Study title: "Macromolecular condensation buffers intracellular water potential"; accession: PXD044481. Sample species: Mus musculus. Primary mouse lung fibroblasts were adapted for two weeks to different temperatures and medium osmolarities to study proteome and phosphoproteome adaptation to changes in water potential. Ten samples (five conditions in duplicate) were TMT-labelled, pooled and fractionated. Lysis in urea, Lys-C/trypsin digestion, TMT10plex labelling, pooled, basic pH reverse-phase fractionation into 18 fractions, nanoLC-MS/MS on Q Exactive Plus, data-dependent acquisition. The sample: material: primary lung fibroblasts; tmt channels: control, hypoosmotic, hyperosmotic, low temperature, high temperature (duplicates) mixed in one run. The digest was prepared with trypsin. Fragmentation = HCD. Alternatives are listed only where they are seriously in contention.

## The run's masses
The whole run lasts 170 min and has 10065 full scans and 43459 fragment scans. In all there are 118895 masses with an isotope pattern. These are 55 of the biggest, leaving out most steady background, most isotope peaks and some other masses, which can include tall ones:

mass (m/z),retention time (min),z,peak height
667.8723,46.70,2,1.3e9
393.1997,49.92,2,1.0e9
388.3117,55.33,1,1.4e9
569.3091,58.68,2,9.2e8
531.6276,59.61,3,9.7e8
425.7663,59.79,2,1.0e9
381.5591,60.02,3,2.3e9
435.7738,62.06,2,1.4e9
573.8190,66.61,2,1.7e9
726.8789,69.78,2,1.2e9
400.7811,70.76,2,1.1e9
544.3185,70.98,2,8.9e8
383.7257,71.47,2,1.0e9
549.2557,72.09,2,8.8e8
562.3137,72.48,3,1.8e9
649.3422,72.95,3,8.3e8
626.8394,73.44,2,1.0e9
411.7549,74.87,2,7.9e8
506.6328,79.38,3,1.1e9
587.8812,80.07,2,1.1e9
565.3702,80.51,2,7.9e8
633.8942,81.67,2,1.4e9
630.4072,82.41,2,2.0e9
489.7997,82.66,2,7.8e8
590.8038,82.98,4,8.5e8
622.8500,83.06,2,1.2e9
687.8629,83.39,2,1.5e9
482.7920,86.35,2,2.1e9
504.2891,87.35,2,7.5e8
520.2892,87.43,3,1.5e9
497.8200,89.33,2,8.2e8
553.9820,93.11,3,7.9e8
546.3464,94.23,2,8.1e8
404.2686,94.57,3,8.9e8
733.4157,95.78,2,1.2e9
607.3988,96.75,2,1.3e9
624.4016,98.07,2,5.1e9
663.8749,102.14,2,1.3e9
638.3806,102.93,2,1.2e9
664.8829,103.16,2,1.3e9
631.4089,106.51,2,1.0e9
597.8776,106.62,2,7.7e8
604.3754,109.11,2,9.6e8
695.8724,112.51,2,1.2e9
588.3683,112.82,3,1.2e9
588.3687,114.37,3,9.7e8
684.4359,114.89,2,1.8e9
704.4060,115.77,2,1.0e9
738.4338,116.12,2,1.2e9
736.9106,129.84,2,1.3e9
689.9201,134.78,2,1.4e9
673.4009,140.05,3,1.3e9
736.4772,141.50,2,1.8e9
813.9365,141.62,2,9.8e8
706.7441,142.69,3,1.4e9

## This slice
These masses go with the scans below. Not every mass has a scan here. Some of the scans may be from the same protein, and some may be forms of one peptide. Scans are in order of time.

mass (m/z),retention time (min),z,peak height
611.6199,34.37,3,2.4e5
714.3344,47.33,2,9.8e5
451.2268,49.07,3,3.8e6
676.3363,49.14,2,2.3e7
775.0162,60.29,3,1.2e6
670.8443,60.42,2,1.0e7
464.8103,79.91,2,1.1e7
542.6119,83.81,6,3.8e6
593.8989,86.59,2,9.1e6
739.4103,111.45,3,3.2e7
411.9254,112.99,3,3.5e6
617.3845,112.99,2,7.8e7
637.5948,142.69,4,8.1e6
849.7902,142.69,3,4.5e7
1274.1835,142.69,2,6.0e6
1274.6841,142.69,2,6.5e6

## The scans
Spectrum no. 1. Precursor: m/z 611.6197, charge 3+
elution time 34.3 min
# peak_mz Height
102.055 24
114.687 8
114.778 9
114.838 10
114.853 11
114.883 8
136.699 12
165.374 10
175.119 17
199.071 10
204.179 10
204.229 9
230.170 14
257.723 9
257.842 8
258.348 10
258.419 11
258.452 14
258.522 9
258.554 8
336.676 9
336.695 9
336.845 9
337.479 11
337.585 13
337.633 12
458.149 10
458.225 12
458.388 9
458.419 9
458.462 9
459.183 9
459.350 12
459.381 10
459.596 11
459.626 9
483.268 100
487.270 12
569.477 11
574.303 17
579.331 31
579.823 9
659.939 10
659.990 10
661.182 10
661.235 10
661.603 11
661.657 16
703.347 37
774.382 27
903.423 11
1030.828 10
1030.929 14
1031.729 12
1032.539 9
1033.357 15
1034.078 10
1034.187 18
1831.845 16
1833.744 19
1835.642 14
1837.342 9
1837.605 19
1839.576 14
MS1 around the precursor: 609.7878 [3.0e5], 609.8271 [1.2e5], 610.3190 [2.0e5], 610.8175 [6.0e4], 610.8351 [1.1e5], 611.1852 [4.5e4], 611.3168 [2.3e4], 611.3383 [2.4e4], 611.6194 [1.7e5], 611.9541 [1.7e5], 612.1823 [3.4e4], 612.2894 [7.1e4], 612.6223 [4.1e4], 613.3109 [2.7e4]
Interpreted peaks:
m/z 102.055: Imm-E
m/z 175.119: y1
m/z 230.170: intact tag
m/z 483.268: y5
m/z 487.270: b3
m/z 574.303: b4
m/z 703.347: b5
m/z 774.382: b6
m/z 903.423: b7
Rank 1: [+229.1629]-EAGSEAESSSADPGPGR, probability 0.90
Source protein: Ribosomal RNA processing protein 1 homolog A (Rrp1, P56183)

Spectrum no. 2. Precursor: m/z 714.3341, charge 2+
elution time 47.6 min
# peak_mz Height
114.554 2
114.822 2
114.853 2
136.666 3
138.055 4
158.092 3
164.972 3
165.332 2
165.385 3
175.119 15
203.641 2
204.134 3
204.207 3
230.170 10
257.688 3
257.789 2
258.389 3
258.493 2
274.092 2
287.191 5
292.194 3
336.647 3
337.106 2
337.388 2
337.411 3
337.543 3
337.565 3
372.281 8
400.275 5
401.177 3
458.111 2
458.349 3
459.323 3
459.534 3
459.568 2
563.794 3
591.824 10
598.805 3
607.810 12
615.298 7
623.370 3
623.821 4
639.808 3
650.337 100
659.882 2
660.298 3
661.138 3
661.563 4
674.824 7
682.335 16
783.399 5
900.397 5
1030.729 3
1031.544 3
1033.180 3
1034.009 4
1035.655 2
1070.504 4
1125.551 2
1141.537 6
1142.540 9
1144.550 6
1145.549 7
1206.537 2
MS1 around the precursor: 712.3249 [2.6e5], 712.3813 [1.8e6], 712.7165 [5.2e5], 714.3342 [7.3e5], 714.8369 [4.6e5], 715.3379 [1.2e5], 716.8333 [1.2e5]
Interpreted peaks:
m/z 158.092: y1-NH3
m/z 175.119: y1
m/z 230.170: intact tag
m/z 287.191: b1
m/z 372.281: a2
m/z 400.275: b2
m/z 401.177: y3-NH3
m/z 682.335: parent-CH4SO²⁺
Rank 1: [+229.1629]-GLM[+15.9949]GM[+15.9949]C[+57.0215]VNER, probability 0.90
Source protein: Peptidyl-prolyl cis-trans isomerase FKBP10 (Fkbp10, Q61576)

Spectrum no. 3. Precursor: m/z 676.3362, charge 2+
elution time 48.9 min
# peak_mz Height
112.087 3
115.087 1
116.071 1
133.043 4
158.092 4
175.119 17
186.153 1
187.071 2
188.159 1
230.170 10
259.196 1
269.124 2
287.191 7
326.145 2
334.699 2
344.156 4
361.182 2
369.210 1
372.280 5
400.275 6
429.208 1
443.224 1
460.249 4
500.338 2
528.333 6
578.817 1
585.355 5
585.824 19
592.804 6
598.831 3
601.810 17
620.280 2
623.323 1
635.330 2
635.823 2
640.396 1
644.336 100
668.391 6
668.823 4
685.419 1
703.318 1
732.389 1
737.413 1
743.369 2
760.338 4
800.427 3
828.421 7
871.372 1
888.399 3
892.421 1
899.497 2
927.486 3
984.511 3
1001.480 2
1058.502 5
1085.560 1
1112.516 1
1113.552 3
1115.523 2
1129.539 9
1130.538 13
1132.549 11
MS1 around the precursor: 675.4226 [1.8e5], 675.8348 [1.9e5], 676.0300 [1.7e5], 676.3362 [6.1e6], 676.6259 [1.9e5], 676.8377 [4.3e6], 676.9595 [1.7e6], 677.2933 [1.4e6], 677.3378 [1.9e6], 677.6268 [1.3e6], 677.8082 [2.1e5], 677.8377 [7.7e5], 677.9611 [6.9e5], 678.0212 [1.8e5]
Interpreted peaks:
m/z 112.087: Imm-R-NH3
m/z 133.043: Imm-C(cam)
m/z 158.092: y1-NH3
m/z 175.119: y1
m/z 230.170: intact tag
m/z 259.196: a1
m/z 287.191: b1
m/z 344.156: y3-NH3
m/z 361.182: y3
m/z 372.280: a2
m/z 400.275: b2
m/z 443.224: y4-NH3
m/z 460.249: y4
m/z 500.338: a3
m/z 528.333: b3
m/z 585.355: b4
m/z 620.280: y5
m/z 644.336: parent-CH4SO²⁺
m/z 668.391: b5-CH4SO
m/z 703.318: y6-CH4SO
m/z 732.389: b5
m/z 760.338: y7-CH4SO
m/z 828.421: b6-CH4SO
m/z 888.399: y8-CH4SO
m/z 892.421: b6
m/z 927.486: b7-CH4SO
m/z 984.511: b8-CH4SO
m/z 1001.480: y9-CH4SO
m/z 1113.552: b9-CH4SO
Rank 1: [+229.1629]-GLQGM[+15.9949]C[+57.0215]VGER, probability 0.99
Source protein: Peptidyl-prolyl cis-trans isomerase FKBP10 (Fkbp10, Q61576)

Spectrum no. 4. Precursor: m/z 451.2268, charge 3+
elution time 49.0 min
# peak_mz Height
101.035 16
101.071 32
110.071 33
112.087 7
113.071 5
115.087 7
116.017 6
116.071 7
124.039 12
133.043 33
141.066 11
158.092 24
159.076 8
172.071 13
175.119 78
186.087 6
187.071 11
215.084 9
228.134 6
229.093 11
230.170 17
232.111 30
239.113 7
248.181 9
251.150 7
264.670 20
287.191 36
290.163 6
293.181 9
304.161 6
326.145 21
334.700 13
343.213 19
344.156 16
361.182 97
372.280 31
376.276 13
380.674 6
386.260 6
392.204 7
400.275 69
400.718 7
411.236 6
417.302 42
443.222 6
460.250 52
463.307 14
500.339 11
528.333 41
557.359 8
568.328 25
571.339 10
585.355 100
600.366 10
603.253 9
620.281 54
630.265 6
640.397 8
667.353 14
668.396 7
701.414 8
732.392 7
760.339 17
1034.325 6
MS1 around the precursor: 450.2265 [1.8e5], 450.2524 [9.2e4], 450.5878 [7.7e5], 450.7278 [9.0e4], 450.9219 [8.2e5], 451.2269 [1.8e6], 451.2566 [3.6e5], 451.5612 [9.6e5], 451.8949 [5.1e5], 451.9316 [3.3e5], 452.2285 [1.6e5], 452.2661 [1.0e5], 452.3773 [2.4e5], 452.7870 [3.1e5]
Same neutral mass as scan 3, in a different charge state and at about the same time. Shared peaks include scan 3's b2, b3, b4, b5, y1, y3, y4 and y5.
Interpreted peaks:
m/z 101.071: Imm-Q
m/z 112.087: Imm-R-NH3
m/z 133.043: Imm-C(cam)
m/z 158.092: y1-NH3
m/z 159.076: internal GE-CO
m/z 175.119: y1
m/z 186.087: internal QG
m/z 187.071: internal GE
m/z 230.170: intact tag
m/z 287.191: b1
m/z 304.161: y2
m/z 344.156: y3-NH3
m/z 361.182: y3
m/z 372.280: a2
m/z 400.275: b2
m/z 443.222: y4-NH3
m/z 460.250: y4
m/z 500.339: a3
m/z 528.333: b3
m/z 557.359: a4
m/z 568.328: b4-NH3
m/z 585.355: b4
m/z 603.253: y5-NH3
m/z 620.281: y5
m/z 668.396: b5-CH4SO
m/z 732.392: b5
m/z 760.339: y7-CH4SO
Rank 1: [+229.1629]-GLQGM[+15.9949]C[+57.0215]VGER, probability 0.99
Source protein: Peptidyl-prolyl cis-trans isomerase FKBP10 (Fkbp10, Q61576)

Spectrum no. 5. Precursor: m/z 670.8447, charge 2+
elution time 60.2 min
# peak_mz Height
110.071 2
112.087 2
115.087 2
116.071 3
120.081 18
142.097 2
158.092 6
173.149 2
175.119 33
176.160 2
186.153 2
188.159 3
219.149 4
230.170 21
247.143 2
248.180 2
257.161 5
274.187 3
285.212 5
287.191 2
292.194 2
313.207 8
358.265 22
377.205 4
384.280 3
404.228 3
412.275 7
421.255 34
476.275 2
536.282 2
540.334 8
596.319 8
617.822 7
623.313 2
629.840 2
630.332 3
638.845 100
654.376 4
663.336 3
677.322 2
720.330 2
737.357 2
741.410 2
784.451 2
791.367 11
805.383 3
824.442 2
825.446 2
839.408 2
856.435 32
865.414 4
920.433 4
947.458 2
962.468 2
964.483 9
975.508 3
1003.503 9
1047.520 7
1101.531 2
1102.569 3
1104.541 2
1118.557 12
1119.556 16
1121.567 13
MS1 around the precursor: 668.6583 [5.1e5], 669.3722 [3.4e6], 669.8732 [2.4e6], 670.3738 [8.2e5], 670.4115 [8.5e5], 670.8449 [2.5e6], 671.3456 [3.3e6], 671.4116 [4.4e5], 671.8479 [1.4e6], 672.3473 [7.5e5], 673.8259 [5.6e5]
Interpreted peaks:
m/z 112.087: Imm-R-NH3
m/z 120.081: Imm-F
m/z 158.092: y1-NH3
m/z 175.119: y1
m/z 230.170: intact tag
m/z 257.161: y2-NH3
m/z 274.187: y2
m/z 377.205: b1
m/z 404.228: y3-NH3
m/z 412.275: b2-CH4SO
m/z 421.255: y3
m/z 476.275: b2
m/z 536.282: y4
m/z 540.334: b3-CH4SO
m/z 623.313: y5
m/z 638.845: parent-CH4SO²⁺
m/z 654.376: b4-CH4SO
m/z 720.330: y6-NH3
m/z 737.357: y6
m/z 741.410: b5-CH4SO
m/z 856.435: b6-CH4SO
m/z 865.414: y7
m/z 920.433: b6
m/z 947.458: y8-NH3
m/z 964.483: y8
m/z 1003.503: b7-CH4SO
m/z 1102.569: b8-CH4SO
Rank 1: [+229.1629]-M[+15.9949]VQNSDFVR, probability 0.99
Source protein: Peptidyl-prolyl cis-trans isomerase FKBP10 (Fkbp10, Q61576)

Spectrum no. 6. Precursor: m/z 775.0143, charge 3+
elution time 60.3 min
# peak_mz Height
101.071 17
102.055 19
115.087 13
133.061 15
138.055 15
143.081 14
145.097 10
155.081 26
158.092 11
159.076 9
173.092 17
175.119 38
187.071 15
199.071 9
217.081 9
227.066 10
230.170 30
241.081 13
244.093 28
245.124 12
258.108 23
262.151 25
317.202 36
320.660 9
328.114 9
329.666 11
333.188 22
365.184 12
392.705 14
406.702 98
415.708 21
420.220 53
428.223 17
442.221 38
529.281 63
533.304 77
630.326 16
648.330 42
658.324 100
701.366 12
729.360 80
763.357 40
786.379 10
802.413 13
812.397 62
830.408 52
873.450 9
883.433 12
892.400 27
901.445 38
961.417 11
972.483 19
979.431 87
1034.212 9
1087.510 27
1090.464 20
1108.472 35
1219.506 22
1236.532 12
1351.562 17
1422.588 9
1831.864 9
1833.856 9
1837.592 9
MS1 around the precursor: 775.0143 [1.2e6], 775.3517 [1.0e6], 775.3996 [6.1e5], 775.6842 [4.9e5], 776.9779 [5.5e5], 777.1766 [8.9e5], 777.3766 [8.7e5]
Interpreted peaks:
m/z 101.071: Imm-Q
m/z 102.055: Imm-E
m/z 115.087: internal AA-CO
m/z 143.081: internal AA
m/z 145.097: internal AT-CO
m/z 155.081: internal AT-H2O
m/z 158.092: y1-NH3
m/z 159.076: internal SA
m/z 173.092: internal AT
m/z 175.119: y1
m/z 187.071: internal AD
m/z 199.071: internal ES-H2O
m/z 217.081: internal ES
m/z 230.170: intact tag
m/z 244.093: internal DQ
m/z 245.124: y2-NH3
m/z 258.108: internal QE
m/z 262.151: y2
m/z 317.202: b1
m/z 333.188: y3
m/z 420.220: y4
m/z 529.281: b3
m/z 533.304: y5
m/z 630.326: y6-H2O
m/z 648.330: y6
m/z 658.324: b4
m/z 701.366: a5
m/z 729.360: b5
m/z 763.357: y7
m/z 802.413: a6
m/z 812.397: b6-H2O
m/z 830.408: b6
m/z 873.450: a7
m/z 883.433: b7-H2O
m/z 892.400: y8
m/z 901.445: b7
m/z 961.417: y9-H2O
m/z 972.483: b8
m/z 979.431: y9
m/z 1087.510: b9
m/z 1090.464: y10-H2O
m/z 1108.472: y10
m/z 1219.506: y11-NH3
m/z 1236.532: y11
m/z 1351.562: y12
m/z 1422.588: y13
Rank 1: [+229.1629]-SPDEATAADQESEDDLSASR, probability 0.99
Source protein: FERM, ARHGEF and pleckstrin domain-containing protein 1 (Farp1, F8VPU2)

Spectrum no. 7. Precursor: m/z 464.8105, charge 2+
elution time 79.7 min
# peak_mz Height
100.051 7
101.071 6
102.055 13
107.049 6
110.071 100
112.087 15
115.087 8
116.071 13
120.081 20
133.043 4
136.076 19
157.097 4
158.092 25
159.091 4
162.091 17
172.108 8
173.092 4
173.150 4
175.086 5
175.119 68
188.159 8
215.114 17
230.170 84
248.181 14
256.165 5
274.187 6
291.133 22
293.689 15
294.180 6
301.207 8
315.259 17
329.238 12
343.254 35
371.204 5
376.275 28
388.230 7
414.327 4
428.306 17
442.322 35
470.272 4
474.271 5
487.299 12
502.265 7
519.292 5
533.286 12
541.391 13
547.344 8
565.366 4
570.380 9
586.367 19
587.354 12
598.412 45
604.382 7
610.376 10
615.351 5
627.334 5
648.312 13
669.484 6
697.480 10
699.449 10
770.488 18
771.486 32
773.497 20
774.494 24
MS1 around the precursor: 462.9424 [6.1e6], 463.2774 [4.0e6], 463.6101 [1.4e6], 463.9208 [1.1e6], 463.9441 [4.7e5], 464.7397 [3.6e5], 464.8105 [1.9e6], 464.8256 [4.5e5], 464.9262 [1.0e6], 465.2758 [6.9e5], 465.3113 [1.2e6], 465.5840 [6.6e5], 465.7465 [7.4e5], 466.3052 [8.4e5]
Interpreted peaks:
m/z 112.087: Imm-R-NH3
m/z 158.092: y1-NH3
m/z 175.119: y1
m/z 215.114: y2-NH3
m/z 230.170: intact tag
m/z 256.165: internal VVG
m/z 293.689: y6²⁺
m/z 315.259: a1
m/z 343.254: b1
m/z 371.204: y4-NH3
m/z 388.230: y4
m/z 414.327: a2
m/z 442.322: b2
m/z 470.272: y5-NH3
m/z 487.299: y5
m/z 541.391: b3
m/z 586.367: y6
m/z 598.412: b4
m/z 669.484: a5
m/z 697.480: b5
Rank 1: [+229.1629]-IVVGVGR, probability 0.75; or [+229.1629]-LVVGVGR, probability 0.05
Leucine and isoleucine cannot be told apart here.
Source protein: Peptidyl-prolyl cis-trans isomerase FKBP10 (Fkbp10, Q61576) (or a close relative)

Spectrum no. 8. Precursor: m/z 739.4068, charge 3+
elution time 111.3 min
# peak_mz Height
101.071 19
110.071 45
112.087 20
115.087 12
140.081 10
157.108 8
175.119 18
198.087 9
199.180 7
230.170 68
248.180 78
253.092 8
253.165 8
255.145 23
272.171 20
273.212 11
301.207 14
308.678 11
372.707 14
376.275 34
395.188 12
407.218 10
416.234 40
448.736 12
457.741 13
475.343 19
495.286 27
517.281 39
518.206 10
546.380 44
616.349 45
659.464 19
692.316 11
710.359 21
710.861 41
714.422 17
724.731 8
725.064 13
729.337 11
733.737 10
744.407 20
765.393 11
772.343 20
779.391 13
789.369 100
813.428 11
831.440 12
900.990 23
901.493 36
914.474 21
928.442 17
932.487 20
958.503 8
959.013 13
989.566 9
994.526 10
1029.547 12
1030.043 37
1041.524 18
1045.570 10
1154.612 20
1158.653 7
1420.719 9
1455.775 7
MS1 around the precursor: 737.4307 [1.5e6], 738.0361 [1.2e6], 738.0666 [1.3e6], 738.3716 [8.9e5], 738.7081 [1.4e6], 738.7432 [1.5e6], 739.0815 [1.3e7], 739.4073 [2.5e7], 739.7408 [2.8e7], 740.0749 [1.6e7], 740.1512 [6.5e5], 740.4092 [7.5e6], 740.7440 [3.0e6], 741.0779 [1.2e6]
Interpreted peaks:
m/z 101.071: Imm-Q
m/z 112.087: Imm-R-NH3
m/z 157.108: y1-H2O
m/z 175.119: y1
m/z 230.170: intact tag
m/z 255.145: y2-NH3
m/z 272.171: y2
m/z 273.212: a1
m/z 301.207: b1
m/z 395.188: y6²⁺
m/z 416.234: b2
m/z 517.281: b3
m/z 518.206: internal PPYC[+57.0215]
m/z 616.349: b4
m/z 692.316: y5
m/z 714.422: b11²⁺
m/z 744.407: b5
m/z 772.343: y6-NH3
m/z 789.369: y6
m/z 813.428: b6-H2O
m/z 831.440: b6
m/z 900.990: y15²⁺
m/z 901.493: y15²⁺ M+1
m/z 914.474: b7-H2O
m/z 928.442: y7-NH3
m/z 932.487: b7
m/z 958.503: y16²⁺
m/z 959.013: y16²⁺ M+1
m/z 1041.524: y8-NH3
m/z 1045.570: b8
m/z 1154.612: y9-NH3
m/z 1158.653: b9
m/z 1455.775: y12-NH3
Rank 1: [+229.1629]-ADTVQSTILLRPPYC[+57.0215]PR, probability 0.99
Source protein: Peptidyl-prolyl cis-trans isomerase FKBP10 (Fkbp10, Q61576)

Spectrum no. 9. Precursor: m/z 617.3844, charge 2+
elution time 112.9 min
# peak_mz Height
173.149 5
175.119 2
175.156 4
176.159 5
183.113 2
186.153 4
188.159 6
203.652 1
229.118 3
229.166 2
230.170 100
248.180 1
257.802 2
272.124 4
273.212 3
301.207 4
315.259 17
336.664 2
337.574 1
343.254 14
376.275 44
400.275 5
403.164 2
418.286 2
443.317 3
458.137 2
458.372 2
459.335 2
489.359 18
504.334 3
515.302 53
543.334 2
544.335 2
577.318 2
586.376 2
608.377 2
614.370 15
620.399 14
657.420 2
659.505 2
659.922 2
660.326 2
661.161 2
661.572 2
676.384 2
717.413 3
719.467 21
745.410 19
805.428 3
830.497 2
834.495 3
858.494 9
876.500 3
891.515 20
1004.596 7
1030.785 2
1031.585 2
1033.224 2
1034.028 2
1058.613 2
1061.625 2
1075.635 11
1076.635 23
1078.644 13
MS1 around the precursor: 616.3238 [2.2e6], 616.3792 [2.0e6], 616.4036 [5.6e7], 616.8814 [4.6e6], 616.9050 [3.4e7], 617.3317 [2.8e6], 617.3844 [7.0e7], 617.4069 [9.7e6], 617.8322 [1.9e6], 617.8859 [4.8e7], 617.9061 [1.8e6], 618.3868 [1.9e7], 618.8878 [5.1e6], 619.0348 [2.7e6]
Interpreted peaks:
m/z 230.170: intact tag
m/z 272.124: internal GDV
m/z 315.259: a1
m/z 343.254: b1
m/z 376.275: y1
m/z 400.275: b2
m/z 403.164: internal GDVM
m/z 489.359: y2
m/z 515.302: b3
m/z 586.376: a4
m/z 608.377: parent-H2O²⁺
m/z 614.370: b4
m/z 620.399: y3
m/z 717.413: a5
m/z 719.467: y4
m/z 745.410: b5
m/z 830.497: a6
m/z 834.495: y5
m/z 858.494: b6
m/z 891.515: y6
Rank 1: [+229.1629]-IGDVMLK[+229.1629], probability 0.99
Source protein: FERM, ARHGEF and pleckstrin domain-containing protein 1 (Farp1, F8VPU2)

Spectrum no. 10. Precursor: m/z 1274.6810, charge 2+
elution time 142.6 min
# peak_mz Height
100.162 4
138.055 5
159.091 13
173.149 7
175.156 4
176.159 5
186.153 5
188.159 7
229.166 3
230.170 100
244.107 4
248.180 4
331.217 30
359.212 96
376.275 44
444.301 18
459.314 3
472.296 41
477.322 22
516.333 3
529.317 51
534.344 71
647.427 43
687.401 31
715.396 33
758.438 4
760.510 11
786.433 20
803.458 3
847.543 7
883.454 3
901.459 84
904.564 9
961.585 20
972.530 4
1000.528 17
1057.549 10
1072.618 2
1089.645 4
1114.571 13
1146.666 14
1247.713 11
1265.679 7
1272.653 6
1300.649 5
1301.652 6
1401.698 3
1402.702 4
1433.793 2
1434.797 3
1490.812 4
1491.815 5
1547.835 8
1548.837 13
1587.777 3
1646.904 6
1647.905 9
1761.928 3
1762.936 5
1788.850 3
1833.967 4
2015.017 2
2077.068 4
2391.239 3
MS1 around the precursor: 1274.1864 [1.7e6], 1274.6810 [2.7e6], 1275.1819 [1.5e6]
Interpreted peaks:
m/z 159.091: Imm-W
m/z 230.170: intact tag
m/z 244.107: internal GW
m/z 331.217: a1
m/z 359.212: b1
m/z 376.275: y1
m/z 444.301: a2
m/z 459.314: y2-H2O
m/z 472.296: b2
m/z 477.322: y2
m/z 516.333: y3-H2O
m/z 529.317: b3
m/z 534.344: y3
m/z 647.427: y4
m/z 687.401: a4
m/z 715.396: b4
m/z 758.438: a5
m/z 760.510: y5
m/z 786.433: b5
m/z 847.543: y6
m/z 883.454: b6-H2O
m/z 901.459: b6
m/z 904.564: y7
m/z 961.585: y8
m/z 972.530: a7
m/z 1000.528: b7
m/z 1057.549: b8
m/z 1072.618: y9-NH3
m/z 1089.645: y9
m/z 1114.571: b9
m/z 1146.666: y10
m/z 1247.713: y11
m/z 1265.679: parent-NH3²⁺
m/z 1272.653: a10
m/z 1300.649: b10
m/z 1301.652: b10 M+1
m/z 1401.698: b11
m/z 1402.702: b11 M+1
m/z 1433.793: y12
m/z 1434.797: y12 M+1
m/z 1490.812: y13
m/z 1491.815: y13 M+1
m/z 1547.835: y14
m/z 1548.837: y14 M+1
m/z 1646.904: y15
m/z 1647.905: y15 M+1
m/z 1761.928: y16
m/z 1762.936: y16 M+1
Rank 1: [+229.1629]-EIGWADVGGWTGQGGSILGTK[+229.1629] with an M+1 precursor, probability 0.90
Source protein: ATP-dependent 6-phosphofructokinase, platelet type (Pfkp, Q9WUA3)

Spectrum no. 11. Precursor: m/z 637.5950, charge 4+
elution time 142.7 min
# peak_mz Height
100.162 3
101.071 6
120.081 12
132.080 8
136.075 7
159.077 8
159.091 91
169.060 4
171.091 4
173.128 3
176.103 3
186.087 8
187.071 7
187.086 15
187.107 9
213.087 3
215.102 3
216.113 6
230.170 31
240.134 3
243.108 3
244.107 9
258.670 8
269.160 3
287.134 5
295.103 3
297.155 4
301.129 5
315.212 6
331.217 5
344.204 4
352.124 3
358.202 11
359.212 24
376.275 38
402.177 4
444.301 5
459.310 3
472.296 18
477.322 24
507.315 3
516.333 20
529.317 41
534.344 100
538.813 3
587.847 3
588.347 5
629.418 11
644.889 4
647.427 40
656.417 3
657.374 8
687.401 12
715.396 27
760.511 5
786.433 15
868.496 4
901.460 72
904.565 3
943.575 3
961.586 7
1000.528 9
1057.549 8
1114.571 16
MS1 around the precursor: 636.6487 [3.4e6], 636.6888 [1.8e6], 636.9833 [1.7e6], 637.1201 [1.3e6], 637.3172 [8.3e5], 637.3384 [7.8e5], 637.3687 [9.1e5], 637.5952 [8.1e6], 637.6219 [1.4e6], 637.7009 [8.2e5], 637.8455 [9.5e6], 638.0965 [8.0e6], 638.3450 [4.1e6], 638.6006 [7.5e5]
Interpreted peaks:
m/z 101.071: Imm-Q
m/z 159.077: internal TG
m/z 159.091: Imm-W
m/z 186.087: internal GQ
m/z 187.071: internal AD
m/z 187.107: internal DV-CO
m/z 215.102: internal DV
m/z 216.113: internal GW-CO
m/z 230.170: intact tag
m/z 243.108: internal GQG
m/z 244.107: internal GW
m/z 258.670: y3-H2O²⁺
m/z 287.134: internal TGQ
m/z 301.129: internal GGW
m/z 315.212: y4-H2O²⁺
m/z 331.217: a1
m/z 359.212: b1
m/z 376.275: y1
m/z 402.177: internal GGWT
m/z 444.301: a2
m/z 459.310: y2-H2O
m/z 472.296: b2
m/z 477.322: y2
m/z 516.333: y3-H2O
m/z 529.317: b3
m/z 534.344: y3
m/z 629.418: y4-H2O
m/z 647.427: y4
m/z 687.401: a4
m/z 715.396: b4
m/z 760.511: y5
m/z 786.433: b5
m/z 901.460: b6
m/z 904.565: y7
m/z 943.575: y8-H2O
m/z 961.586: y8
m/z 1000.528: b7
m/z 1057.549: b8
m/z 1114.571: b9
Rank 1: [+229.1629]-EIGWADVGGWTGQGGSILGTK[+229.1629], probability 0.99
Source protein: ATP-dependent 6-phosphofructokinase, platelet type (Pfkp, Q9WUA3)

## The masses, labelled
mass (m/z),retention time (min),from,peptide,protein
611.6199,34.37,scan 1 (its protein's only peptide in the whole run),[+229.1629]-EAGSEAESSSADPGPGR,Rrp1 (rests on one peptide)
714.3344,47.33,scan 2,[+229.1629]-GLM[+15.9949]GM[+15.9949]C[+57.0215]VNER,Fkbp10
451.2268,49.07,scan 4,[+229.1629]-GLQGM[+15.9949]C[+57.0215]VGER,Fkbp10
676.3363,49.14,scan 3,[+229.1629]-GLQGM[+15.9949]C[+57.0215]VGER,Fkbp10
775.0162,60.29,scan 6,[+229.1629]-SPDEATAADQESEDDLSASR,Farp1
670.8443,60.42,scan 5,[+229.1629]-M[+15.9949]VQNSDFVR,Fkbp10
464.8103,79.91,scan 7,[+229.1629]-IVVGVGR (I or L uncertain),Fkbp10 (or a close relative)
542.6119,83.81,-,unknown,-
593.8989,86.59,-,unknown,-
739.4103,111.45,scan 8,[+229.1629]-ADTVQSTILLRPPYC[+57.0215]PR,Fkbp10
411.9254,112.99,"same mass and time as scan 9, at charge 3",[+229.1629]-IGDVMLK[+229.1629],Farp1
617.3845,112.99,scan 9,[+229.1629]-IGDVMLK[+229.1629],Farp1
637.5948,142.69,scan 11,[+229.1629]-EIGWADVGGWTGQGGSILGTK[+229.1629],Pfkp
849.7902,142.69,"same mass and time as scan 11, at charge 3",[+229.1629]-EIGWADVGGWTGQGGSILGTK[+229.1629],Pfkp
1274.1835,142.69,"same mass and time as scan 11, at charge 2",[+229.1629]-EIGWADVGGWTGQGGSILGTK[+229.1629],Pfkp
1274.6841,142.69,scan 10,[+229.1629]-EIGWADVGGWTGQGGSILGTK[+229.1629] with an M+1 precursor,Pfkp

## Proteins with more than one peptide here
- Scans 2, 3, 4, 5, 7 and 8: 5 peptides of Peptidyl-prolyl cis-trans isomerase FKBP10 (Fkbp10, Q61576). These scans cover residues 90-96, 104-113, 152-177 and 441-450 of its 581 residues. 1 of the peptides could also come from a close relative.
- Scans 6 and 9: 2 peptides of FERM, ARHGEF and pleckstrin domain-containing protein 1 (Farp1, F8VPU2). These scans cover residues 626-632 and 881-900 of its 1048 residues.